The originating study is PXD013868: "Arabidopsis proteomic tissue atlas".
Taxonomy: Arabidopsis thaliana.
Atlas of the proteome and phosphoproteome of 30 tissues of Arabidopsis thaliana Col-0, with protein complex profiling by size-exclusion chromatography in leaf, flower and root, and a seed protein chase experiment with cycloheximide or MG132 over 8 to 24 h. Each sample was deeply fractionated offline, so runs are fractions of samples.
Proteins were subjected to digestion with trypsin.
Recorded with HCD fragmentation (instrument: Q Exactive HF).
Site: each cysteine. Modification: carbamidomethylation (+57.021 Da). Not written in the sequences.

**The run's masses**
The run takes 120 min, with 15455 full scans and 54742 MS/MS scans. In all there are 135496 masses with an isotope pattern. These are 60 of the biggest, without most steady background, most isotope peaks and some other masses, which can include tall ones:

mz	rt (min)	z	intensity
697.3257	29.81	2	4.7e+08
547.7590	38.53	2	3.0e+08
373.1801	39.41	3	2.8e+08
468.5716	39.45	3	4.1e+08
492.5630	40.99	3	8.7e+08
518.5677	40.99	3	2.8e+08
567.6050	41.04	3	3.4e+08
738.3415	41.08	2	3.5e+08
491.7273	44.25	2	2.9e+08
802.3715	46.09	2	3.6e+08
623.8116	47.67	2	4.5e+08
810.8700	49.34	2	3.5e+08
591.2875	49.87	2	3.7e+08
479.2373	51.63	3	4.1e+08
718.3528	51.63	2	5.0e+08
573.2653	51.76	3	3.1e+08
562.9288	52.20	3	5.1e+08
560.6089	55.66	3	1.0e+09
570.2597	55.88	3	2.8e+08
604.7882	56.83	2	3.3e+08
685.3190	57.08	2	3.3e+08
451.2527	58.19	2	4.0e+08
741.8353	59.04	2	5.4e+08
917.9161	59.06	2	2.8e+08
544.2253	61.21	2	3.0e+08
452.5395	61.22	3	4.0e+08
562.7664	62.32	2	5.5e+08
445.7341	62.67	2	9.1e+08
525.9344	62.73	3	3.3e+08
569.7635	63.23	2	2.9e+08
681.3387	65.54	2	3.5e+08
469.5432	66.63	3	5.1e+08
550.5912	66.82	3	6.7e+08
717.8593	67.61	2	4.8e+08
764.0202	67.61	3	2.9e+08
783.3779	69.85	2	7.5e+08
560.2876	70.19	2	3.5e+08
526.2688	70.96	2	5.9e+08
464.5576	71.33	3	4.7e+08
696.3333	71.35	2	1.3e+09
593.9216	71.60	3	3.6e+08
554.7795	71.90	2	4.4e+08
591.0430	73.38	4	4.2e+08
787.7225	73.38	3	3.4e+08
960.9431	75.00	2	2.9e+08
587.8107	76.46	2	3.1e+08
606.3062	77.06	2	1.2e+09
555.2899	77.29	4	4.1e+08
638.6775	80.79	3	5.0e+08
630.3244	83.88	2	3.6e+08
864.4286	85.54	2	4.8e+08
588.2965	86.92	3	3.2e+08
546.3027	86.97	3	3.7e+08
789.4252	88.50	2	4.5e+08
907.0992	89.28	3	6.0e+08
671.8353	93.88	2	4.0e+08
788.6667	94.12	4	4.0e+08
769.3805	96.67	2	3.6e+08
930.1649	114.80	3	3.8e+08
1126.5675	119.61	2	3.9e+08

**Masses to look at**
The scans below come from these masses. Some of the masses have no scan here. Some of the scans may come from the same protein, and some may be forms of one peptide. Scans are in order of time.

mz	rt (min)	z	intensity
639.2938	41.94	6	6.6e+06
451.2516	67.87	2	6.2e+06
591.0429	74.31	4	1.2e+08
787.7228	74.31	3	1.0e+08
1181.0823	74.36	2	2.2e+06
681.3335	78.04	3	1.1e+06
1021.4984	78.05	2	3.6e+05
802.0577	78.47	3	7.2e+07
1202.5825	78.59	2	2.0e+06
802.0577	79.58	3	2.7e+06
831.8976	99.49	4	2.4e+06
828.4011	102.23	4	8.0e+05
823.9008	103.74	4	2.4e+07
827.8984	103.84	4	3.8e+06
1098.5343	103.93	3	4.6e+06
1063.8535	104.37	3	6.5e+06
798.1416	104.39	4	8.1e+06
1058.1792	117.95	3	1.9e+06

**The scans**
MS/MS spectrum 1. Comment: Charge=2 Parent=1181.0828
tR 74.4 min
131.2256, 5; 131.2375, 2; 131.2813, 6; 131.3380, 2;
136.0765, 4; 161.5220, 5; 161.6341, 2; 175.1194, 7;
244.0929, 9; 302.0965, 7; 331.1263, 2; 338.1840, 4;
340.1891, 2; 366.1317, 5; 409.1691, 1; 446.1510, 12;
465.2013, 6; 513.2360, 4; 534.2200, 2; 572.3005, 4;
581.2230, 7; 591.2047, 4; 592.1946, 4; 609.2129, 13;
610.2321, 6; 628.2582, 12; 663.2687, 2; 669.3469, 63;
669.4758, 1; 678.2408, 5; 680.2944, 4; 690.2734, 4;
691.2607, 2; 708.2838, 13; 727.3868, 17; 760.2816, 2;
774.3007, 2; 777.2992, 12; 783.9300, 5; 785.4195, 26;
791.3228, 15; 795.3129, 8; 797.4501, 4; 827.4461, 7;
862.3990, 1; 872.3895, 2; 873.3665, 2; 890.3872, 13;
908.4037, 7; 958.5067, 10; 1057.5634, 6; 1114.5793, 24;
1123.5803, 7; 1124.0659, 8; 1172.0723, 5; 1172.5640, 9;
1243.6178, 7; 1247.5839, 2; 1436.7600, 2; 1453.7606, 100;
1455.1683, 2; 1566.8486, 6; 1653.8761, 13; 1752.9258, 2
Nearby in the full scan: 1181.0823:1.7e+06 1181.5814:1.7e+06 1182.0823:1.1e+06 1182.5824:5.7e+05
Interpretation: DQSDYVSIPIEGPYKPPHYR [99%]
Peaks accounted for:
131.2256, 5 "n/a"; 131.2375, 2 "n/a"; 131.2813, 6 "n/a"; 131.3380, 2 "n/a";
136.0765, 4 "imm(Y)"; 161.5220, 5 "n/a"; 161.6341, 2 "n/a"; 175.1194, 7 "y1";
244.0929, 9 "b2"; 302.0965, 7 "n/a"; 331.1263, 2 "b3"; 338.1840, 4 "y2";
340.1891, 2 "PIE internal"; 366.1317, 5 "SDY internal"; 409.1691, 1 "n/a"; 446.1510, 12 "b4";
465.2013, 6 "SDYV internal"; 513.2360, 4 "n/a"; 534.2200, 2 "n/a"; 572.3005, 4 "y4";
581.2230, 7 "a5"; 591.2047, 4 "b5-H2O"; 592.1946, 4 "b5-NH3"; 609.2129, 13 "b5";
610.2321, 6 "n/a"; 628.2582, 12 "n/a"; 663.2687, 2 "n/a"; 669.3469, 63 "y5";
669.4758, 1 "n/a"; 678.2408, 5 "n/a"; 680.2944, 4 "a6"; 690.2734, 4 "b6-H2O";
691.2607, 2 "b6-NH3"; 708.2838, 13 "b6"; 727.3868, 17 "y12(2+)"; 760.2816, 2 "n/a";
774.3007, 2 "n/a"; 777.2992, 12 "b7-H2O"; 783.9300, 5 "y13(2+)"; 785.4195, 26 "n/a";
791.3228, 15 "n/a"; 795.3129, 8 "b7"; 797.4501, 4 "y6"; 827.4461, 7 "y14(2+)";
862.3990, 1 "n/a"; 872.3895, 2 "n/a"; 873.3665, 2 "n/a"; 890.3872, 13 "b8-H2O";
908.4037, 7 "b8"; 958.5067, 10 "y16(2+)"; 1057.5634, 6 "y8"; 1114.5793, 24 "y9";
1123.5803, 7 "y19(2+)"; 1124.0659, 8 "n/a"; 1172.0723, 5 "precursor-H2O(2+)"; 1172.5640, 9 "precursor-NH3(2+)";
1243.6178, 7 "y10"; 1247.5839, 2 "b11"; 1436.7600, 2 "y12-NH3"; 1453.7606, 100 "y12";
1455.1683, 2 "n/a"; 1566.8486, 6 "y13"; 1653.8761, 13 "y14"; 1752.9258, 2 "y15"

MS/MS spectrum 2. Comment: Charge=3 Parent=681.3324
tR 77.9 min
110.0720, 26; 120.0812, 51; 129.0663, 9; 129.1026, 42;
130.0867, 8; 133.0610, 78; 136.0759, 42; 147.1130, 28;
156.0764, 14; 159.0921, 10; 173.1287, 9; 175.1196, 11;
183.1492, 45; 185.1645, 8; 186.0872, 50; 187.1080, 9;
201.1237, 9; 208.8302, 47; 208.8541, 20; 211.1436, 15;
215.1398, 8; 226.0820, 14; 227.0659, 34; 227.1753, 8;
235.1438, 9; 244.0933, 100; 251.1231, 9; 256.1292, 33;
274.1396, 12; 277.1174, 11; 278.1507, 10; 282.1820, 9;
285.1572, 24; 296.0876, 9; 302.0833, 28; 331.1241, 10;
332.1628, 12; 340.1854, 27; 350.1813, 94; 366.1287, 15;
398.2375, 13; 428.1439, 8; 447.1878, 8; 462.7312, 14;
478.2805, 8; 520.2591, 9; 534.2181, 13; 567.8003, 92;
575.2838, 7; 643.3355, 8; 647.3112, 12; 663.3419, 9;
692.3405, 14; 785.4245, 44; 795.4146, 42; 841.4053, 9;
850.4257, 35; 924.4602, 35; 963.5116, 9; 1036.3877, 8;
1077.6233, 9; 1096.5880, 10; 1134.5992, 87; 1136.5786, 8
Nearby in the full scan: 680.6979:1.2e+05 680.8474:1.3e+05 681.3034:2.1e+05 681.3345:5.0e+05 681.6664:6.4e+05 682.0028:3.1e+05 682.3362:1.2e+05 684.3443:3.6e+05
Compared with scan 1, this peptide measures about 319.18 Da lighter. The peaks in common include scan 1's b2 and b3. Moved by the same mass, divided by the ion's charge: that scan's y6 to 478.2805 (y4 here), y9 to 795.4146 (y7 here), y10 to 924.4602 (y8 here), y12 to 1134.5992 (y10 here), y12(2+) to 567.8003 (y10(2+) here).
Interpretation: DQSDYVSIPIEGPYKPPH [90%]
Peaks accounted for:
110.0720, 26 "imm(H)"; 120.0812, 51 "n/a"; 129.0663, 9 "n/a"; 129.1026, 42 "n/a";
130.0867, 8 "n/a"; 133.0610, 78 "n/a"; 136.0759, 42 "imm(Y)"; 147.1130, 28 "n/a";
156.0764, 14 "y1"; 159.0921, 10 "n/a"; 173.1287, 9 "SI-CO internal"; 175.1196, 11 "n/a";
183.1492, 45 "IP-CO internal"; 185.1645, 8 "n/a"; 186.0872, 50 "n/a"; 187.1080, 9 "VS internal";
201.1237, 9 "SI internal"; 208.8302, 47 "n/a"; 208.8541, 20 "n/a"; 211.1436, 15 "IP internal";
215.1398, 8 "n/a"; 226.0820, 14 "b2-H2O"; 227.0659, 34 "b2-NH3"; 227.1753, 8 "n/a";
235.1438, 9 "n/a"; 244.0933, 100 "b2"; 251.1231, 9 "n/a"; 256.1292, 33 "n/a";
274.1396, 12 "n/a"; 277.1174, 11 "n/a"; 278.1507, 10 "n/a"; 282.1820, 9 "n/a";
285.1572, 24 "n/a"; 296.0876, 9 "n/a"; 302.0833, 28 "n/a"; 331.1241, 10 "b3";
332.1628, 12 "n/a"; 340.1854, 27 "PIE internal"; 350.1813, 94 "y3"; 366.1287, 15 "SDY internal";
398.2375, 13 "n/a"; 428.1439, 8 "b4-H2O"; 447.1878, 8 "EGPY internal"; 462.7312, 14 "y8(2+)";
478.2805, 8 "y4"; 520.2591, 9 "n/a"; 534.2181, 13 "n/a"; 567.8003, 92 "y10(2+)";
575.2838, 7 "n/a"; 643.3355, 8 "n/a"; 647.3112, 12 "n/a"; 663.3419, 9 "n/a";
692.3405, 14 "n/a"; 785.4245, 44 "n/a"; 795.4146, 42 "y7"; 841.4053, 9 "n/a";
850.4257, 35 "n/a"; 924.4602, 35 "y8"; 963.5116, 9 "n/a"; 1036.3877, 8 "n/a";
1077.6233, 9 "n/a"; 1096.5880, 10 "n/a"; 1134.5992, 87 "y10"; 1136.5786, 8 "n/a"

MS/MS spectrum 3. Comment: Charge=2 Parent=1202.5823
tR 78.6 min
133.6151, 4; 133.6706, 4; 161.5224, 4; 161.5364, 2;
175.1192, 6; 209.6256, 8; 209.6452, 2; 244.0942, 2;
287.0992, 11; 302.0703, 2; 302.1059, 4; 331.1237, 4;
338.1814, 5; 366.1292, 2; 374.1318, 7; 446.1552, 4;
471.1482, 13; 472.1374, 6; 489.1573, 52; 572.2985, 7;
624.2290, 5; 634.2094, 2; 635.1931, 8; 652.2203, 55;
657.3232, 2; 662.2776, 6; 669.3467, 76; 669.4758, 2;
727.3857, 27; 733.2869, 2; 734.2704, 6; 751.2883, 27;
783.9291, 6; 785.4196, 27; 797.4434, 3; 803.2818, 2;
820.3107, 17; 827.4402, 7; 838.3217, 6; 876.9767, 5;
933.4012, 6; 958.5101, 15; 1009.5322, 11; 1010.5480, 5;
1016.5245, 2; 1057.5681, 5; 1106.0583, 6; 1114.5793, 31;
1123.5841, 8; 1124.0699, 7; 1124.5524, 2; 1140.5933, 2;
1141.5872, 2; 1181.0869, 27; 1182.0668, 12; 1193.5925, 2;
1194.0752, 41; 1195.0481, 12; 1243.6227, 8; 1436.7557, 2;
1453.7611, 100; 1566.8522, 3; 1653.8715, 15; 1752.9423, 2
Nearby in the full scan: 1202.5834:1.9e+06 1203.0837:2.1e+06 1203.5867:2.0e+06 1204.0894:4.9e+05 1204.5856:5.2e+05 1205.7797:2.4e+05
Against scan 1, the neutral mass is about 43.00 Da heavier. Shared peaks include scan 1's y12, y12(2+), y13, y13(2+), y14, y14(2+), y15 and y16(2+). Moved by the same mass: that scan's b2 to 287.0992, b3 to 374.1318, b4 to 489.1573, b5 to 652.2203, b6 to 751.2883.
Interpretation: (+43.01)-DQSDYVSIPIEGPYKPPHYR [85%]; none of these [15%]
Peaks accounted for:
133.6151, 4 "n/a"; 133.6706, 4 "n/a"; 161.5224, 4 "n/a"; 161.5364, 2 "n/a";
175.1192, 6 "y1"; 209.6256, 8 "n/a"; 209.6452, 2 "n/a"; 244.0942, 2 "n/a";
287.0992, 11 "b2"; 302.0703, 2 "n/a"; 302.1059, 4 "n/a"; 331.1237, 4 "QSD internal";
338.1814, 5 "y2"; 366.1292, 2 "SDY internal"; 374.1318, 7 "b3"; 446.1552, 4 "n/a";
471.1482, 13 "b4-H2O"; 472.1374, 6 "b4-NH3"; 489.1573, 52 "b4"; 572.2985, 7 "y4";
624.2290, 5 "a5"; 634.2094, 2 "b5-H2O"; 635.1931, 8 "b5-NH3"; 652.2203, 55 "b5";
657.3232, 2 "PIEGPY internal"; 662.2776, 6 "n/a"; 669.3467, 76 "y5"; 669.4758, 2 "n/a";
727.3857, 27 "y12(2+)"; 733.2869, 2 "b6-H2O"; 734.2704, 6 "b6-NH3"; 751.2883, 27 "b6";
783.9291, 6 "y13(2+)"; 785.4196, 27 "n/a"; 797.4434, 3 "y6"; 803.2818, 2 "n/a";
820.3107, 17 "b7-H2O"; 827.4402, 7 "y14(2+)"; 838.3217, 6 "b7"; 876.9767, 5 "y15(2+)";
933.4012, 6 "b8-H2O"; 958.5101, 15 "y16(2+)"; 1009.5322, 11 "n/a"; 1010.5480, 5 "n/a";
1016.5245, 2 "n/a"; 1057.5681, 5 "y8"; 1106.0583, 6 "n/a"; 1114.5793, 31 "y9";
1123.5841, 8 "n/a"; 1124.0699, 7 "n/a"; 1124.5524, 2 "n/a"; 1140.5933, 2 "n/a";
1141.5872, 2 "n/a"; 1181.0869, 27 "n/a"; 1182.0668, 12 "n/a"; 1193.5925, 2 "precursor-H2O(2+)";
1194.0752, 41 "precursor-NH3(2+)"; 1195.0481, 12 "n/a"; 1243.6227, 8 "y10"; 1436.7557, 2 "n/a";
1453.7611, 100 "y12"; 1566.8522, 3 "y13"; 1653.8715, 15 "y14"; 1752.9423, 2 "y15"

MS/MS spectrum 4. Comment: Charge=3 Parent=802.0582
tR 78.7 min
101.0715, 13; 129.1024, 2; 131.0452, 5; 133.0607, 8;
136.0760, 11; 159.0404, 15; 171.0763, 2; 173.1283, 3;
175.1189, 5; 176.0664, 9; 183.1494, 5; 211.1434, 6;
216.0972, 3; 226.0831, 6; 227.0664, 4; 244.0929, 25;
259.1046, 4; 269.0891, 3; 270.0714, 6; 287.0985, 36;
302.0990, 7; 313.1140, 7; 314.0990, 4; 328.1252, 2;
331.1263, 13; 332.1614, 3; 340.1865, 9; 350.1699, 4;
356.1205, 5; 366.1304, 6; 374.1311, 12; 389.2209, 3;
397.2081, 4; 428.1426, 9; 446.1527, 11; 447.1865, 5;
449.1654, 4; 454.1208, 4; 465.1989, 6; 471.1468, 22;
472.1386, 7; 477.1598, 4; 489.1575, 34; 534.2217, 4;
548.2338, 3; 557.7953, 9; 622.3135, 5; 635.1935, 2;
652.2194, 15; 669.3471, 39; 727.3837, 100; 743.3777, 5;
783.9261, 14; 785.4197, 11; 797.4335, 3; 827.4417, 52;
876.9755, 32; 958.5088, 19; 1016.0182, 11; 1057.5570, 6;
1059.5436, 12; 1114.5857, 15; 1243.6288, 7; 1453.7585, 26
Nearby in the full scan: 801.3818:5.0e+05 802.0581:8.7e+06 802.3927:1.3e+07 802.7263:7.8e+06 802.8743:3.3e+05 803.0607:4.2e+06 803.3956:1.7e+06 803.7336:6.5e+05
Same neutral mass as scan 3, in a different charge state and at about the same time. Recurring here: scan 3's y9, y10, y12, y12(2+), y13(2+), y14(2+), y15(2+) and y16(2+).
Interpretation: (+43.01)-DQSDYVSIPIEGPYKPPHYR [90%]
Peaks accounted for:
101.0715, 13 "imm(Q)"; 129.1024, 2 "n/a"; 131.0452, 5 "a1"; 133.0607, 8 "n/a";
136.0760, 11 "imm(Y)"; 159.0404, 15 "b1"; 171.0763, 2 "n/a"; 173.1283, 3 "n/a";
175.1189, 5 "y1"; 176.0664, 9 "n/a"; 183.1494, 5 "IP-CO internal"; 211.1434, 6 "IP internal";
216.0972, 3 "QS internal"; 226.0831, 6 "n/a"; 227.0664, 4 "n/a"; 244.0929, 25 "n/a";
259.1046, 4 "a2"; 269.0891, 3 "b2-H2O"; 270.0714, 6 "b2-NH3"; 287.0985, 36 "b2";
302.0990, 7 "n/a"; 313.1140, 7 "QSD-H2O internal"; 314.0990, 4 "n/a"; 328.1252, 2 "n/a";
331.1263, 13 "QSD internal"; 332.1614, 3 "YVS-H2O internal"; 340.1865, 9 "PIE internal"; 350.1699, 4 "YVS internal";
356.1205, 5 "b3-H2O"; 366.1304, 6 "SDY internal"; 374.1311, 12 "b3"; 389.2209, 3 "PYK internal";
397.2081, 4 "PIEG internal"; 428.1426, 9 "n/a"; 446.1527, 11 "n/a"; 447.1865, 5 "EGPY internal";
449.1654, 4 "n/a"; 454.1208, 4 "n/a"; 465.1989, 6 "SDYV internal"; 471.1468, 22 "b4-H2O";
472.1386, 7 "n/a"; 477.1598, 4 "n/a"; 489.1575, 34 "b4"; 534.2217, 4 "n/a";
548.2338, 3 "n/a"; 557.7953, 9 "y9(2+)"; 622.3135, 5 "y10(2+)"; 635.1935, 2 "b5-NH3";
652.2194, 15 "b5"; 669.3471, 39 "y5"; 727.3837, 100 "y12(2+)"; 743.3777, 5 "n/a";
783.9261, 14 "y13(2+)"; 785.4197, 11 "n/a"; 797.4335, 3 "n/a"; 827.4417, 52 "y14(2+)";
876.9755, 32 "y15(2+)"; 958.5088, 19 "y16(2+)"; 1016.0182, 11 "y17(2+)"; 1057.5570, 6 "y8";
1059.5436, 12 "y18(2+)"; 1114.5857, 15 "y9"; 1243.6288, 7 "y10"; 1453.7585, 26 "y12"

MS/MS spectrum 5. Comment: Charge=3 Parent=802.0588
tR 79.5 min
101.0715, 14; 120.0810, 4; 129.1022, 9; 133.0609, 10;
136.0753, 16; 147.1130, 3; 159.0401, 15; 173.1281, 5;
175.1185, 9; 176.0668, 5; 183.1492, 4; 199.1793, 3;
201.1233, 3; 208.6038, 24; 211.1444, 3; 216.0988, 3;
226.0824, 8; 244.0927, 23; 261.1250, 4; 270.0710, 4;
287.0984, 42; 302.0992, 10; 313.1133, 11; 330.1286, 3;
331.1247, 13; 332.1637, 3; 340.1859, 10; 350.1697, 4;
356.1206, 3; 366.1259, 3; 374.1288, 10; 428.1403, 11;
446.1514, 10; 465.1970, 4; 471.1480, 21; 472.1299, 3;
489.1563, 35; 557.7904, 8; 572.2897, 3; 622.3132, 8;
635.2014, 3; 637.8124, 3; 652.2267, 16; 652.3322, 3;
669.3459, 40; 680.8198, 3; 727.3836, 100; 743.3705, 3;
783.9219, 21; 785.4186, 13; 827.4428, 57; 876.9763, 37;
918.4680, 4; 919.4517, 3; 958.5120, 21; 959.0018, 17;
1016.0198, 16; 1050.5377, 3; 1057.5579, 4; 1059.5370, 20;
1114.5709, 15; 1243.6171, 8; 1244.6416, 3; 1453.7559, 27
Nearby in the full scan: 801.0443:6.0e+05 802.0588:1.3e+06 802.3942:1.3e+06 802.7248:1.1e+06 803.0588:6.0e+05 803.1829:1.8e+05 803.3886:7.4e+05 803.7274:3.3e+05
The same precursor as scan 4. Recurring here: that scan's y12, y12(2+), y13(2+), y14(2+), y15(2+), y16(2+), y17(2+) and y18(2+).
Interpretation: (+43.01)-DQSDYVSIPIEGPYKPPHYR [90%]
Peaks accounted for:
101.0715, 14 "imm(Q)"; 120.0810, 4 "n/a"; 129.1022, 9 "n/a"; 133.0609, 10 "n/a";
136.0753, 16 "imm(Y)"; 147.1130, 3 "n/a"; 159.0401, 15 "b1"; 173.1281, 5 "SI-CO internal";
175.1185, 9 "y1"; 176.0668, 5 "n/a"; 183.1492, 4 "IP-CO internal"; 199.1793, 3 "n/a";
201.1233, 3 "SI internal"; 208.6038, 24 "n/a"; 211.1444, 3 "IP internal"; 216.0988, 3 "QS internal";
226.0824, 8 "n/a"; 244.0927, 23 "n/a"; 261.1250, 4 "PY internal"; 270.0710, 4 "b2-NH3";
287.0984, 42 "b2"; 302.0992, 10 "n/a"; 313.1133, 11 "QSD-H2O internal"; 330.1286, 3 "n/a";
331.1247, 13 "QSD internal"; 332.1637, 3 "n/a"; 340.1859, 10 "PIE internal"; 350.1697, 4 "YVS internal";
356.1206, 3 "b3-H2O"; 366.1259, 3 "SDY internal"; 374.1288, 10 "b3"; 428.1403, 11 "n/a";
446.1514, 10 "n/a"; 465.1970, 4 "SDYV internal"; 471.1480, 21 "b4-H2O"; 472.1299, 3 "b4-NH3";
489.1563, 35 "b4"; 557.7904, 8 "y9(2+)"; 572.2897, 3 "y4"; 622.3132, 8 "y10(2+)";
635.2014, 3 "b5-NH3"; 637.8124, 3 "n/a"; 652.2267, 16 "b5"; 652.3322, 3 "n/a";
669.3459, 40 "y5"; 680.8198, 3 "n/a"; 727.3836, 100 "y12(2+)"; 743.3705, 3 "n/a";
783.9219, 21 "y13(2+)"; 785.4186, 13 "n/a"; 827.4428, 57 "y14(2+)"; 876.9763, 37 "y15(2+)";
918.4680, 4 "n/a"; 919.4517, 3 "n/a"; 958.5120, 21 "y16(2+)"; 959.0018, 17 "n/a";
1016.0198, 16 "y17(2+)"; 1050.5377, 3 "y18-H2O(2+)"; 1057.5579, 4 "y8"; 1059.5370, 20 "y18(2+)";
1114.5709, 15 "y9"; 1243.6171, 8 "y10"; 1244.6416, 3 "n/a"; 1453.7559, 27 "y12"

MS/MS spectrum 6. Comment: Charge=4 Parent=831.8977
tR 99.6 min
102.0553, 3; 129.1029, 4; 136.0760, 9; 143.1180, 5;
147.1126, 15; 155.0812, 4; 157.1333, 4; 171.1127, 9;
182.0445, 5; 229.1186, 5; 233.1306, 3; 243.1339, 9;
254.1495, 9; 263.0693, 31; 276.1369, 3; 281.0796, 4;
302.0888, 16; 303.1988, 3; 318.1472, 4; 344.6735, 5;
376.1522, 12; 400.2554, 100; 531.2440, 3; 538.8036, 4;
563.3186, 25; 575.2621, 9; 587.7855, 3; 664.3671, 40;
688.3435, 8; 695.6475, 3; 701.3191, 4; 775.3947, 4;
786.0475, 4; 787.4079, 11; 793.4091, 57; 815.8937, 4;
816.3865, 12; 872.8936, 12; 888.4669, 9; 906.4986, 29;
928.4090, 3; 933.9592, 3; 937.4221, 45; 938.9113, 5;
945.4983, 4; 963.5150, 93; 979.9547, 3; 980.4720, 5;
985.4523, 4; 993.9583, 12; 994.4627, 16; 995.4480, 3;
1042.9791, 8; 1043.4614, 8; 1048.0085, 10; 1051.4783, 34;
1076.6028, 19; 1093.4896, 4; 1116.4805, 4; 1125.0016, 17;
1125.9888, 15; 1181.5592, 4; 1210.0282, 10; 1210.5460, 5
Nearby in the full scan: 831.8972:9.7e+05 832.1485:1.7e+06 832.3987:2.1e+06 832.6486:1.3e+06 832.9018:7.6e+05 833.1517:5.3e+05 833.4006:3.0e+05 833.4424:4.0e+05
Interpretation: M(+15.99)KNNAIVCNIGHFDNEIDM(+15.99)LGLETYPGVK [99%]
Peaks accounted for:
102.0553, 3 "imm(E)"; 129.1029, 4 "y1-H2O"; 136.0760, 9 "imm(Y)"; 143.1180, 5 "IG-CO internal";
147.1126, 15 "y1"; 155.0812, 4 "PG internal"; 157.1333, 4 "n/a"; 171.1127, 9 "IG internal";
182.0445, 5 "n/a"; 229.1186, 5 "ID internal"; 233.1306, 3 "n/a"; 243.1339, 9 "EI internal";
254.1495, 9 "PGV internal"; 263.0693, 31 "DM(+15.99) internal"; 276.1369, 3 "b2"; 281.0796, 4 "n/a";
302.0888, 16 "n/a"; 303.1988, 3 "y3"; 318.1472, 4 "M(+15.99)LG internal"; 344.6735, 5 "b6(2+)";
376.1522, 12 "IDM(+15.99) internal"; 400.2554, 100 "y4"; 531.2440, 3 "b9(2+)"; 538.8036, 4 "y10(2+)";
563.3186, 25 "y5"; 575.2621, 9 "b5"; 587.7855, 3 "b10(2+)"; 664.3671, 40 "y6";
688.3435, 8 "b6"; 695.6475, 3 "n/a"; 701.3191, 4 "b18(3+)"; 775.3947, 4 "y7-H2O";
786.0475, 4 "n/a"; 787.4079, 11 "b7"; 793.4091, 57 "y7"; 815.8937, 4 "precursor-CH4SO(4+)";
816.3865, 12 "n/a"; 872.8936, 12 "b15(2+)"; 888.4669, 9 "y8-H2O"; 906.4986, 29 "y8";
928.4090, 3 "b16-H2O(2+)"; 933.9592, 3 "n/a"; 937.4221, 45 "b16(2+)"; 938.9113, 5 "n/a";
945.4983, 4 "y9-H2O"; 963.5150, 93 "y9"; 979.9547, 3 "n/a"; 980.4720, 5 "n/a";
985.4523, 4 "b17-NH3(2+)"; 993.9583, 12 "b17(2+)"; 994.4627, 16 "b17(2+) isotope"; 995.4480, 3 "n/a";
1042.9791, 8 "b18-NH3(2+)"; 1043.4614, 8 "b9-H2O"; 1048.0085, 10 "n/a"; 1051.4783, 34 "b18(2+)";
1076.6028, 19 "y10"; 1093.4896, 4 "n/a"; 1116.4805, 4 "b19-NH3(2+)"; 1125.0016, 17 "b19(2+)";
1125.9888, 15 "n/a"; 1181.5592, 4 "n/a"; 1210.0282, 10 "b21(2+)"; 1210.5460, 5 "n/a"

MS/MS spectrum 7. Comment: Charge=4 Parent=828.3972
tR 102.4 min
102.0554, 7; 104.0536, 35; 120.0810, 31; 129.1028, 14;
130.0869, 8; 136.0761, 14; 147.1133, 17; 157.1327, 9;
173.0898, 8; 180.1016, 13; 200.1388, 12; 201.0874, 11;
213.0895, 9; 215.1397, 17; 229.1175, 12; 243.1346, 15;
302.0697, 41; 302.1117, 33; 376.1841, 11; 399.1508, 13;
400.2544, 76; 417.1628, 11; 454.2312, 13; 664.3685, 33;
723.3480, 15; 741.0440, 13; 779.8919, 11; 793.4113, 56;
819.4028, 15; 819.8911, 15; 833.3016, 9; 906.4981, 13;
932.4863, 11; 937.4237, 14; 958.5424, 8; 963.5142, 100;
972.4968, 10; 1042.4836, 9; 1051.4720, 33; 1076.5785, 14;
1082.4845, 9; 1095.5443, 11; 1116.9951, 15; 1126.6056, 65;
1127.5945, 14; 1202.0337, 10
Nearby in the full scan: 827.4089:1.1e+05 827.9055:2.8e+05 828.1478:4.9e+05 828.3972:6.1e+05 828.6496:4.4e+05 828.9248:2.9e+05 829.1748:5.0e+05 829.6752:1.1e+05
Interpretation: M(+15.99)KNNAIVCNIGHFDNEIDMLGLETYPGVK isolated at M+2 [85%]; none of these [15%]
Peaks accounted for:
102.0554, 7 "imm(E)"; 104.0536, 35 "imm(M)"; 120.0810, 31 "imm(F)"; 129.1028, 14 "y1-H2O";
130.0869, 8 "y1-NH3"; 136.0761, 14 "imm(Y)"; 147.1133, 17 "y1"; 157.1327, 9 "n/a";
173.0898, 8 "n/a"; 180.1016, 13 "n/a"; 200.1388, 12 "n/a"; 201.0874, 11 "n/a";
213.0895, 9 "n/a"; 215.1397, 17 "EI-CO internal"; 229.1175, 12 "ID internal"; 243.1346, 15 "EI internal";
302.0697, 41 "n/a"; 302.1117, 33 "n/a"; 376.1841, 11 "n/a"; 399.1508, 13 "n/a";
400.2544, 76 "y4"; 417.1628, 11 "n/a"; 454.2312, 13 "n/a"; 664.3685, 33 "y6";
723.3480, 15 "n/a"; 741.0440, 13 "n/a"; 779.8919, 11 "n/a"; 793.4113, 56 "y7";
819.4028, 15 "n/a"; 819.8911, 15 "n/a"; 833.3016, 9 "n/a"; 906.4981, 13 "y8";
932.4863, 11 "n/a"; 937.4237, 14 "b16(2+)"; 958.5424, 8 "n/a"; 963.5142, 100 "y9";
972.4968, 10 "n/a"; 1042.4836, 9 "b18-H2O(2+)"; 1051.4720, 33 "b18(2+)"; 1076.5785, 14 "y10";
1082.4845, 9 "n/a"; 1095.5443, 11 "n/a"; 1116.9951, 15 "b19(2+)"; 1126.6056, 65 "n/a";
1127.5945, 14 "n/a"; 1202.0337, 10 "b21(2+)"

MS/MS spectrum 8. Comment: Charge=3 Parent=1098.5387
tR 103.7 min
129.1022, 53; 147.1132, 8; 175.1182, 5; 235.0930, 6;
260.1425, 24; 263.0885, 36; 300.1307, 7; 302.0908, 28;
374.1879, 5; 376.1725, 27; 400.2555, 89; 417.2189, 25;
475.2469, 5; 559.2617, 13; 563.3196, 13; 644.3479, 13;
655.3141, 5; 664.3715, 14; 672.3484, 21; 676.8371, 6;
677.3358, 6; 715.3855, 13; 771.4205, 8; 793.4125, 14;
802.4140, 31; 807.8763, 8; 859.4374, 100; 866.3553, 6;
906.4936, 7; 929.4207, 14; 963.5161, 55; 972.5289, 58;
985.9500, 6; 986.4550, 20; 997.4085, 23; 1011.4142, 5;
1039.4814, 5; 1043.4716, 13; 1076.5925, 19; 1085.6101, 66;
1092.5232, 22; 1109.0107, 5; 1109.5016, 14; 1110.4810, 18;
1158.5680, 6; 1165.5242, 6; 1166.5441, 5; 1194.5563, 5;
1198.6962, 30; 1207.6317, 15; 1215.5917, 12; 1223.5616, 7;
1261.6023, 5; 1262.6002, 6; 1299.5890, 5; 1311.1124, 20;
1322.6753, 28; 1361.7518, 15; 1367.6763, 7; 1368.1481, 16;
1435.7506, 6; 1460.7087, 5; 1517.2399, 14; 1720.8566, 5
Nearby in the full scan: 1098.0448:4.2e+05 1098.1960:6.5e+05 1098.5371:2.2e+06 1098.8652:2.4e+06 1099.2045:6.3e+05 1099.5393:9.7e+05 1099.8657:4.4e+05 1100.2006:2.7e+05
Interpretation: MKNNAIVCNIGHFDNEIDMLGLETYPGVK isolated at M+1 [99%]
Peaks accounted for:
129.1022, 53 "y1-H2O"; 147.1132, 8 "y1"; 175.1182, 5 "n/a"; 235.0930, 6 "n/a";
260.1425, 24 "b2"; 263.0885, 36 "n/a"; 300.1307, 7 "NNA internal"; 302.0908, 28 "n/a";
374.1879, 5 "b3"; 376.1725, 27 "n/a"; 400.2555, 89 "y4"; 417.2189, 25 "n/a";
475.2469, 5 "n/a"; 559.2617, 13 "b5"; 563.3196, 13 "y5"; 644.3479, 13 "n/a";
655.3141, 5 "b6-NH3"; 664.3715, 14 "y6"; 672.3484, 21 "b6"; 676.8371, 6 "b12(2+)";
677.3358, 6 "b12(2+) isotope"; 715.3855, 13 "n/a"; 771.4205, 8 "b7"; 793.4125, 14 "y7";
802.4140, 31 "n/a"; 807.8763, 8 "b14(2+)"; 859.4374, 100 "n/a"; 866.3553, 6 "n/a";
906.4936, 7 "y8"; 929.4207, 14 "b16(2+)"; 963.5161, 55 "y9"; 972.5289, 58 "n/a";
985.9500, 6 "b17(2+)"; 986.4550, 20 "b17(2+) isotope"; 997.4085, 23 "n/a"; 1011.4142, 5 "n/a";
1039.4814, 5 "y18(2+)"; 1043.4716, 13 "b18(2+)"; 1076.5925, 19 "y10"; 1085.6101, 66 "n/a";
1092.5232, 22 "precursor-NH3(3+)"; 1109.0107, 5 "b19(2+)"; 1109.5016, 14 "n/a"; 1110.4810, 18 "n/a";
1158.5680, 6 "b10"; 1165.5242, 6 "b20(2+)"; 1166.5441, 5 "n/a"; 1194.5563, 5 "n/a";
1198.6962, 30 "n/a"; 1207.6317, 15 "y11"; 1215.5917, 12 "b11"; 1223.5616, 7 "n/a";
1261.6023, 5 "y22(2+)"; 1262.6002, 6 "n/a"; 1299.5890, 5 "n/a"; 1311.1124, 20 "y23(2+)";
1322.6753, 28 "y12"; 1361.7518, 15 "n/a"; 1367.6763, 7 "y24(2+)"; 1368.1481, 16 "n/a";
1435.7506, 6 "y13"; 1460.7087, 5 "n/a"; 1517.2399, 14 "y27(2+)"; 1720.8566, 5 "n/a"

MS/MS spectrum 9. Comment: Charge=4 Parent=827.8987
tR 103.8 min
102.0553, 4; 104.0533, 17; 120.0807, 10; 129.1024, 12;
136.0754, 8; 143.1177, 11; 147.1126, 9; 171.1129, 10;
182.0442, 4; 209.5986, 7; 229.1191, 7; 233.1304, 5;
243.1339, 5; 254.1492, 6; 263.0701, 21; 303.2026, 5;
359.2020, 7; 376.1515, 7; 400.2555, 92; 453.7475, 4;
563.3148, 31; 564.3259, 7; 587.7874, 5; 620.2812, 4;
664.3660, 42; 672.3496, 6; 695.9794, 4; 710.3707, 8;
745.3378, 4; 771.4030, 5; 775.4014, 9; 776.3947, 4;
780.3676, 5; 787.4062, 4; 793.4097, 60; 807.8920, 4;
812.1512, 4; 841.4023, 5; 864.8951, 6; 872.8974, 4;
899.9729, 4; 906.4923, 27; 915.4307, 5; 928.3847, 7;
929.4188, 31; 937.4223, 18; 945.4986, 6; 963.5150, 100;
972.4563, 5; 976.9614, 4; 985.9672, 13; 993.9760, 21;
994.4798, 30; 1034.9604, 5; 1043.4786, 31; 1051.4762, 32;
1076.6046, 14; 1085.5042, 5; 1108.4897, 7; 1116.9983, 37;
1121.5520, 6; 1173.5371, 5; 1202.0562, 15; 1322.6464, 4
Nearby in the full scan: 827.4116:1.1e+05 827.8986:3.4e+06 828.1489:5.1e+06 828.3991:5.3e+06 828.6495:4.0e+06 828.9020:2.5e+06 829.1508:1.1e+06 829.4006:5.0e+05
Against scan 6, this peptide measures about 16.00 Da lighter. The peaks in common include that scan's y3, y4, y5, y6, y7, y8, y9 and y10. Moved by the same mass, divided by the ion's charge: that scan's b19(2+) to 1116.9983, b21(2+) to 1202.0562.
Interpretation: M(+15.99)KNNAIVCNIGHFDNEIDMLGLETYPGVK [70%]; MKNNAIVCNIGHFDNEIDM(+15.99)LGLETYPGVK [25%]
Peaks accounted for, taking the likeliest candidate:
102.0553, 4 "imm(E)"; 104.0533, 17 "imm(M)"; 120.0807, 10 "imm(F)"; 129.1024, 12 "y1-H2O";
136.0754, 8 "imm(Y)"; 143.1177, 11 "IG-CO internal"; 147.1126, 9 "y1"; 171.1129, 10 "IG internal";
182.0442, 4 "n/a"; 209.5986, 7 "n/a"; 229.1191, 7 "ID internal"; 233.1304, 5 "n/a";
243.1339, 5 "EI internal"; 254.1492, 6 "PGV internal"; 263.0701, 21 "n/a"; 303.2026, 5 "y3";
359.2020, 7 "n/a"; 376.1515, 7 "n/a"; 400.2555, 92 "y4"; 453.7475, 4 "y8(2+)";
563.3148, 31 "y5"; 564.3259, 7 "n/a"; 587.7874, 5 "b10(2+)"; 620.2812, 4 "n/a";
664.3660, 42 "y6"; 672.3496, 6 "n/a"; 695.9794, 4 "n/a"; 710.3707, 8 "n/a";
745.3378, 4 "n/a"; 771.4030, 5 "n/a"; 775.4014, 9 "y7-H2O"; 776.3947, 4 "y7-NH3";
780.3676, 5 "n/a"; 787.4062, 4 "b7"; 793.4097, 60 "y7"; 807.8920, 4 "n/a";
812.1512, 4 "n/a"; 841.4023, 5 "y22(3+)"; 864.8951, 6 "n/a"; 872.8974, 4 "b15(2+)";
899.9729, 4 "n/a"; 906.4923, 27 "y8"; 915.4307, 5 "n/a"; 928.3847, 7 "n/a";
929.4188, 31 "b8-H2O"; 937.4223, 18 "b16(2+)"; 945.4986, 6 "y9-H2O"; 963.5150, 100 "y9";
972.4563, 5 "n/a"; 976.9614, 4 "n/a"; 985.9672, 13 "n/a"; 993.9760, 21 "b17(2+)";
994.4798, 30 "b17(2+) isotope"; 1034.9604, 5 "n/a"; 1043.4786, 31 "b9-H2O"; 1051.4762, 32 "b18(2+)";
1076.6046, 14 "y10"; 1085.5042, 5 "n/a"; 1108.4897, 7 "b19-NH3(2+)"; 1116.9983, 37 "b19(2+)";
1121.5520, 6 "n/a"; 1173.5371, 5 "b20(2+)"; 1202.0562, 15 "b21(2+)"; 1322.6464, 4 "y12"

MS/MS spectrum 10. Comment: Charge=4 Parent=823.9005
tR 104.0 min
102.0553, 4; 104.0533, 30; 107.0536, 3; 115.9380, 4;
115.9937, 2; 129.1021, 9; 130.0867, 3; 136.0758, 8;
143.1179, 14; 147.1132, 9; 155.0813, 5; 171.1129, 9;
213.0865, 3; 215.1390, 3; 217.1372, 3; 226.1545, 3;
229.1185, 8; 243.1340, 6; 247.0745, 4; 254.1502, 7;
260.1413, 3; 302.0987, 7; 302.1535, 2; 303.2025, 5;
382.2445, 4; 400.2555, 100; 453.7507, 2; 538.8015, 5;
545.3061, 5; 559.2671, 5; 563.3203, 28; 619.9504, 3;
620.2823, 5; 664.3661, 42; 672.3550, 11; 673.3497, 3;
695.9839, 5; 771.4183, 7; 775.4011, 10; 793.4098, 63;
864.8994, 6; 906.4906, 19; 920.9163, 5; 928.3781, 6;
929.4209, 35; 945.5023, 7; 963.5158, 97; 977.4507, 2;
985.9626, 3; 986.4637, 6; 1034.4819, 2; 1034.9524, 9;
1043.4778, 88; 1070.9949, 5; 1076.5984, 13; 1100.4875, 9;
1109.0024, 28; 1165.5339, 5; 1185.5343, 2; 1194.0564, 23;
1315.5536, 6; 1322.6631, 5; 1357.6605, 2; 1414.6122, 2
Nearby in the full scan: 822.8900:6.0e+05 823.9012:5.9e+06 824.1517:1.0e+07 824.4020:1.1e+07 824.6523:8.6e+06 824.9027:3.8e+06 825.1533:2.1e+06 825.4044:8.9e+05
Relative to scan 6, the neutral mass is about 31.99 Da lighter. Shared peaks include that scan's y4, y5, y6, y7, y8, y9, y10 and y10(2+). Moved by the same mass, divided by the ion's charge: that scan's b19(2+) to 1109.0024, b21(2+) to 1194.0564.
Interpretation: MKNNAIVCNIGHFDNEIDMLGLETYPGVK [99%]
Peaks accounted for:
102.0553, 4 "imm(E)"; 104.0533, 30 "imm(M)"; 107.0536, 3 "n/a"; 115.9380, 4 "n/a";
115.9937, 2 "n/a"; 129.1021, 9 "y1-H2O"; 130.0867, 3 "y1-NH3"; 136.0758, 8 "imm(Y)";
143.1179, 14 "IG-CO internal"; 147.1132, 9 "y1"; 155.0813, 5 "PG internal"; 171.1129, 9 "IG internal";
213.0865, 3 "n/a"; 215.1390, 3 "EI-CO internal"; 217.1372, 3 "n/a"; 226.1545, 3 "n/a";
229.1185, 8 "ID internal"; 243.1340, 6 "EI internal"; 247.0745, 4 "DM internal"; 254.1502, 7 "PGV internal";
260.1413, 3 "b2"; 302.0987, 7 "n/a"; 302.1535, 2 "MLG internal"; 303.2025, 5 "y3";
382.2445, 4 "y4-H2O"; 400.2555, 100 "y4"; 453.7507, 2 "y8(2+)"; 538.8015, 5 "y10(2+)";
545.3061, 5 "n/a"; 559.2671, 5 "b5"; 563.3203, 28 "y5"; 619.9504, 3 "b16(3+)";
620.2823, 5 "b16(3+) isotope"; 664.3661, 42 "y6"; 672.3550, 11 "b6"; 673.3497, 3 "n/a";
695.9839, 5 "b18(3+)"; 771.4183, 7 "b7"; 775.4011, 10 "y7-H2O"; 793.4098, 63 "y7";
864.8994, 6 "b15(2+)"; 906.4906, 19 "y8"; 920.9163, 5 "b16-NH3(2+)"; 928.3781, 6 "n/a";
929.4209, 35 "b16(2+)"; 945.5023, 7 "y9-H2O"; 963.5158, 97 "y9"; 977.4507, 2 "b17-NH3(2+)";
985.9626, 3 "b17(2+)"; 986.4637, 6 "b17(2+) isotope"; 1034.4819, 2 "b18-H2O(2+)"; 1034.9524, 9 "n/a";
1043.4778, 88 "b18(2+)"; 1070.9949, 5 "n/a"; 1076.5984, 13 "y10"; 1100.4875, 9 "b19-NH3(2+)";
1109.0024, 28 "b19(2+)"; 1165.5339, 5 "b20(2+)"; 1185.5343, 2 "b21-NH3(2+)"; 1194.0564, 23 "b21(2+)";
1315.5536, 6 "n/a"; 1322.6631, 5 "y12"; 1357.6605, 2 "n/a"; 1414.6122, 2 "n/a"

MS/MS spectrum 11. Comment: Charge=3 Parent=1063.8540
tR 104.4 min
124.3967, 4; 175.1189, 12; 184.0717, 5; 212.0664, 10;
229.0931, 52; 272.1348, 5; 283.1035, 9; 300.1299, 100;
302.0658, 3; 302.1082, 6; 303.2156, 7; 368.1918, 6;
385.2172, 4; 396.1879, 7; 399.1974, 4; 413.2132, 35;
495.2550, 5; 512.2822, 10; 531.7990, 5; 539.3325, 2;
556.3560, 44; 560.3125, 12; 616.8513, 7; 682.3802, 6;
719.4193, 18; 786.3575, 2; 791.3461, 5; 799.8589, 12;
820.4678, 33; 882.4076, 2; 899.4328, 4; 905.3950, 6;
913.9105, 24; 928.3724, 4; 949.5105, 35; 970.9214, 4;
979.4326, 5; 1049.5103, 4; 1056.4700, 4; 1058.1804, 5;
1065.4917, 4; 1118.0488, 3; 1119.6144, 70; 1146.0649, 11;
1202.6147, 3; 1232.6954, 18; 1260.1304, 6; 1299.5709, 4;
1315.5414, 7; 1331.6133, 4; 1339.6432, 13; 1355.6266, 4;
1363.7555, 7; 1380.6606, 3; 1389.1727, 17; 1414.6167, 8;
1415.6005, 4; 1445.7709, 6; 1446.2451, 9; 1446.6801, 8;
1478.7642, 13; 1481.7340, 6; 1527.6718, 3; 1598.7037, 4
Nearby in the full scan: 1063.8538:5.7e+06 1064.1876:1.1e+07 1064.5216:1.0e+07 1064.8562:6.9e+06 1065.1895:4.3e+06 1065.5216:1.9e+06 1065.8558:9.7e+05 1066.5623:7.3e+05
Interpretation: NNAIVCNIGHFDNEIDMLGLETYPGVKR [99%]
Peaks accounted for:
124.3967, 4 "n/a"; 175.1189, 12 "y1"; 184.0717, 5 "n/a"; 212.0664, 10 "b2-NH3";
229.0931, 52 "b2"; 272.1348, 5 "a3"; 283.1035, 9 "b3-NH3"; 300.1299, 100 "b3";
302.0658, 3 "n/a"; 302.1082, 6 "n/a"; 303.2156, 7 "y2"; 368.1918, 6 "n/a";
385.2172, 4 "a4"; 396.1879, 7 "b4-NH3"; 399.1974, 4 "n/a"; 413.2132, 35 "b4";
495.2550, 5 "b5-NH3"; 512.2822, 10 "b5"; 531.7990, 5 "y9(2+)"; 539.3325, 2 "y5-NH3";
556.3560, 44 "y5"; 560.3125, 12 "y10(2+)"; 616.8513, 7 "y11(2+)"; 682.3802, 6 "y12(2+)";
719.4193, 18 "y6"; 786.3575, 2 "b7"; 791.3461, 5 "b14-NH3(2+)"; 799.8589, 12 "b14(2+)";
820.4678, 33 "y7"; 882.4076, 2 "b8-NH3"; 899.4328, 4 "b8"; 905.3950, 6 "b16-NH3(2+)";
913.9105, 24 "b16(2+)"; 928.3724, 4 "n/a"; 949.5105, 35 "y8"; 970.9214, 4 "b17-NH3(2+)";
979.4326, 5 "b17(2+)"; 1049.5103, 4 "n/a"; 1056.4700, 4 "n/a"; 1058.1804, 5 "precursor-NH3(3+)";
1065.4917, 4 "n/a"; 1118.0488, 3 "n/a"; 1119.6144, 70 "y10"; 1146.0649, 11 "y20(2+)";
1202.6147, 3 "y21(2+)"; 1232.6954, 18 "y11"; 1260.1304, 6 "n/a"; 1299.5709, 4 "n/a";
1315.5414, 7 "n/a"; 1331.6133, 4 "n/a"; 1339.6432, 13 "y23(2+)"; 1355.6266, 4 "b12";
1363.7555, 7 "y12"; 1380.6606, 3 "y24-NH3(2+)"; 1389.1727, 17 "y24(2+)"; 1414.6167, 8 "n/a";
1415.6005, 4 "n/a"; 1445.7709, 6 "n/a"; 1446.2451, 9 "n/a"; 1446.6801, 8 "n/a";
1478.7642, 13 "y13"; 1481.7340, 6 "n/a"; 1527.6718, 3 "n/a"; 1598.7037, 4 "b14"

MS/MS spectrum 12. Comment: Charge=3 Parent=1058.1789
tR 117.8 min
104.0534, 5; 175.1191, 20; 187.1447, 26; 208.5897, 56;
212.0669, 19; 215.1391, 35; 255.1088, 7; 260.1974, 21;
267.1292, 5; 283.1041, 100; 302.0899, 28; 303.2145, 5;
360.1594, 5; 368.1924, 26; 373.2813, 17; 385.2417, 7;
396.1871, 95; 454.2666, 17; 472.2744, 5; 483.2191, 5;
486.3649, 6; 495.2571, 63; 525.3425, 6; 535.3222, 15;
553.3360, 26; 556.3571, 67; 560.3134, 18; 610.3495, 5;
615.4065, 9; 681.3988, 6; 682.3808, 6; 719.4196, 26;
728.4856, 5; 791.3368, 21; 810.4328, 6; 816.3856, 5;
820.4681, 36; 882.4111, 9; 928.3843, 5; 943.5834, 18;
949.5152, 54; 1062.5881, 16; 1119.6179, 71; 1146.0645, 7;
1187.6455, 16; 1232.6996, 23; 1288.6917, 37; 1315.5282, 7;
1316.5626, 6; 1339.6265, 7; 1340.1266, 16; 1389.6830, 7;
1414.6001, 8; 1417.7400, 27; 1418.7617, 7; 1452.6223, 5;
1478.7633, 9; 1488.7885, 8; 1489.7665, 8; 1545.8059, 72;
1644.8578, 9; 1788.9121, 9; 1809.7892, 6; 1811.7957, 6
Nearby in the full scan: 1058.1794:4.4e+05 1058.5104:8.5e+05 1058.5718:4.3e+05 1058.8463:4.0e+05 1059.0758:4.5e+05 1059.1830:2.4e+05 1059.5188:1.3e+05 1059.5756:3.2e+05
Interpretation: N(-17.03)NAIVCNIGHFDNEIDMLGLETYPGVKR [35%]; NN(-17.03)AIVCNIGHFDNEIDMLGLETYPGVKR [35%]; none of these [30%]
Peaks accounted for, taking the likeliest candidate:
104.0534, 5 "imm(M)"; 175.1191, 20 "y1"; 187.1447, 26 "n/a"; 208.5897, 56 "n/a";
212.0669, 19 "b2"; 215.1391, 35 "n/a"; 255.1088, 7 "a3"; 260.1974, 21 "n/a";
267.1292, 5 "n/a"; 283.1041, 100 "b3"; 302.0899, 28 "n/a"; 303.2145, 5 "y2";
360.1594, 5 "IDM internal"; 368.1924, 26 "a4"; 373.2813, 17 "n/a"; 385.2417, 7 "n/a";
396.1871, 95 "b4"; 454.2666, 17 "n/a"; 472.2744, 5 "n/a"; 483.2191, 5 "n/a";
486.3649, 6 "n/a"; 495.2571, 63 "b5"; 525.3425, 6 "n/a"; 535.3222, 15 "n/a";
553.3360, 26 "n/a"; 556.3571, 67 "y5"; 560.3134, 18 "y10(2+)"; 610.3495, 5 "n/a";
615.4065, 9 "n/a"; 681.3988, 6 "n/a"; 682.3808, 6 "y12(2+)"; 719.4196, 26 "y6";
728.4856, 5 "n/a"; 791.3368, 21 "b14(2+)"; 810.4328, 6 "n/a"; 816.3856, 5 "n/a";
820.4681, 36 "y7"; 882.4111, 9 "b8"; 928.3843, 5 "n/a"; 943.5834, 18 "n/a";
949.5152, 54 "y8"; 1062.5881, 16 "y9"; 1119.6179, 71 "y10"; 1146.0645, 7 "y20(2+)";
1187.6455, 16 "n/a"; 1232.6996, 23 "y11"; 1288.6917, 37 "n/a"; 1315.5282, 7 "n/a";
1316.5626, 6 "n/a"; 1339.6265, 7 "y23(2+)"; 1340.1266, 16 "y23(2+) isotope"; 1389.6830, 7 "n/a";
1414.6001, 8 "n/a"; 1417.7400, 27 "n/a"; 1418.7617, 7 "n/a"; 1452.6223, 5 "b13";
1478.7633, 9 "y13"; 1488.7885, 8 "n/a"; 1489.7665, 8 "n/a"; 1545.8059, 72 "n/a";
1644.8578, 9 "n/a"; 1788.9121, 9 "n/a"; 1809.7892, 6 "b16"; 1811.7957, 6 "n/a"

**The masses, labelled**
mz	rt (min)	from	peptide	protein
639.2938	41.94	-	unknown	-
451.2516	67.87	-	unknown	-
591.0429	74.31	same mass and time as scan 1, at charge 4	DQSDYVSIPIEGPYKPPHYR	SAHH1
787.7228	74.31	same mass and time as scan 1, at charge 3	DQSDYVSIPIEGPYKPPHYR	SAHH1
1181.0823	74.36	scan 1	DQSDYVSIPIEGPYKPPHYR	SAHH1
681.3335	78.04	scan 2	DQSDYVSIPIEGPYKPPH	SAHH1
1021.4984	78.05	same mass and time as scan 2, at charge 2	DQSDYVSIPIEGPYKPPH	SAHH1
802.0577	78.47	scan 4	(+43.01)-DQSDYVSIPIEGPYKPPHYR	SAHH1
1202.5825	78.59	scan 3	(+43.01)-DQSDYVSIPIEGPYKPPHYR	SAHH1
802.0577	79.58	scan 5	(+43.01)-DQSDYVSIPIEGPYKPPHYR	SAHH1
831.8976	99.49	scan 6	M(+15.99)KNNAIVCNIGHFDNEIDM(+15.99)LGLETYPGVK	SAHH1 (or a close relative)
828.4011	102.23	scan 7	M(+15.99)KNNAIVCNIGHFDNEIDMLGLETYPGVK isolated at M+2	SAHH1 (or a close relative)
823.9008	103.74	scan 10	MKNNAIVCNIGHFDNEIDMLGLETYPGVK	SAHH1 (or a close relative)
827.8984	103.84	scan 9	M(+15.99)KNNAIVCNIGHFDNEIDMLGLETYPGVK (site uncertain)	SAHH1 (or a close relative)
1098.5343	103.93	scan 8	MKNNAIVCNIGHFDNEIDMLGLETYPGVK isolated at M+1	SAHH1 (or a close relative)
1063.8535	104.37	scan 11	NNAIVCNIGHFDNEIDMLGLETYPGVKR	SAHH1 (or a close relative)
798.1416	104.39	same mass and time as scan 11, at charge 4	NNAIVCNIGHFDNEIDMLGLETYPGVKR	SAHH1 (or a close relative)
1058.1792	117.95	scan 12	N(-17.03)NAIVCNIGHFDNEIDMLGLETYPGVKR (only a guess)	SAHH1 (or a close relative), if the peptide is right

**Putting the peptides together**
- Scans 1, 2, 3, 4, 5, 6, 7, 8, 9, 10 and 11: 4 peptides of Adenosylhomocysteinase 1 (SAHH1, O23255). These scans cover residues 339-368 and 465-484 of its 485 residues. 2 of the peptides could also come from a close relative. Scan 12 may belong here too.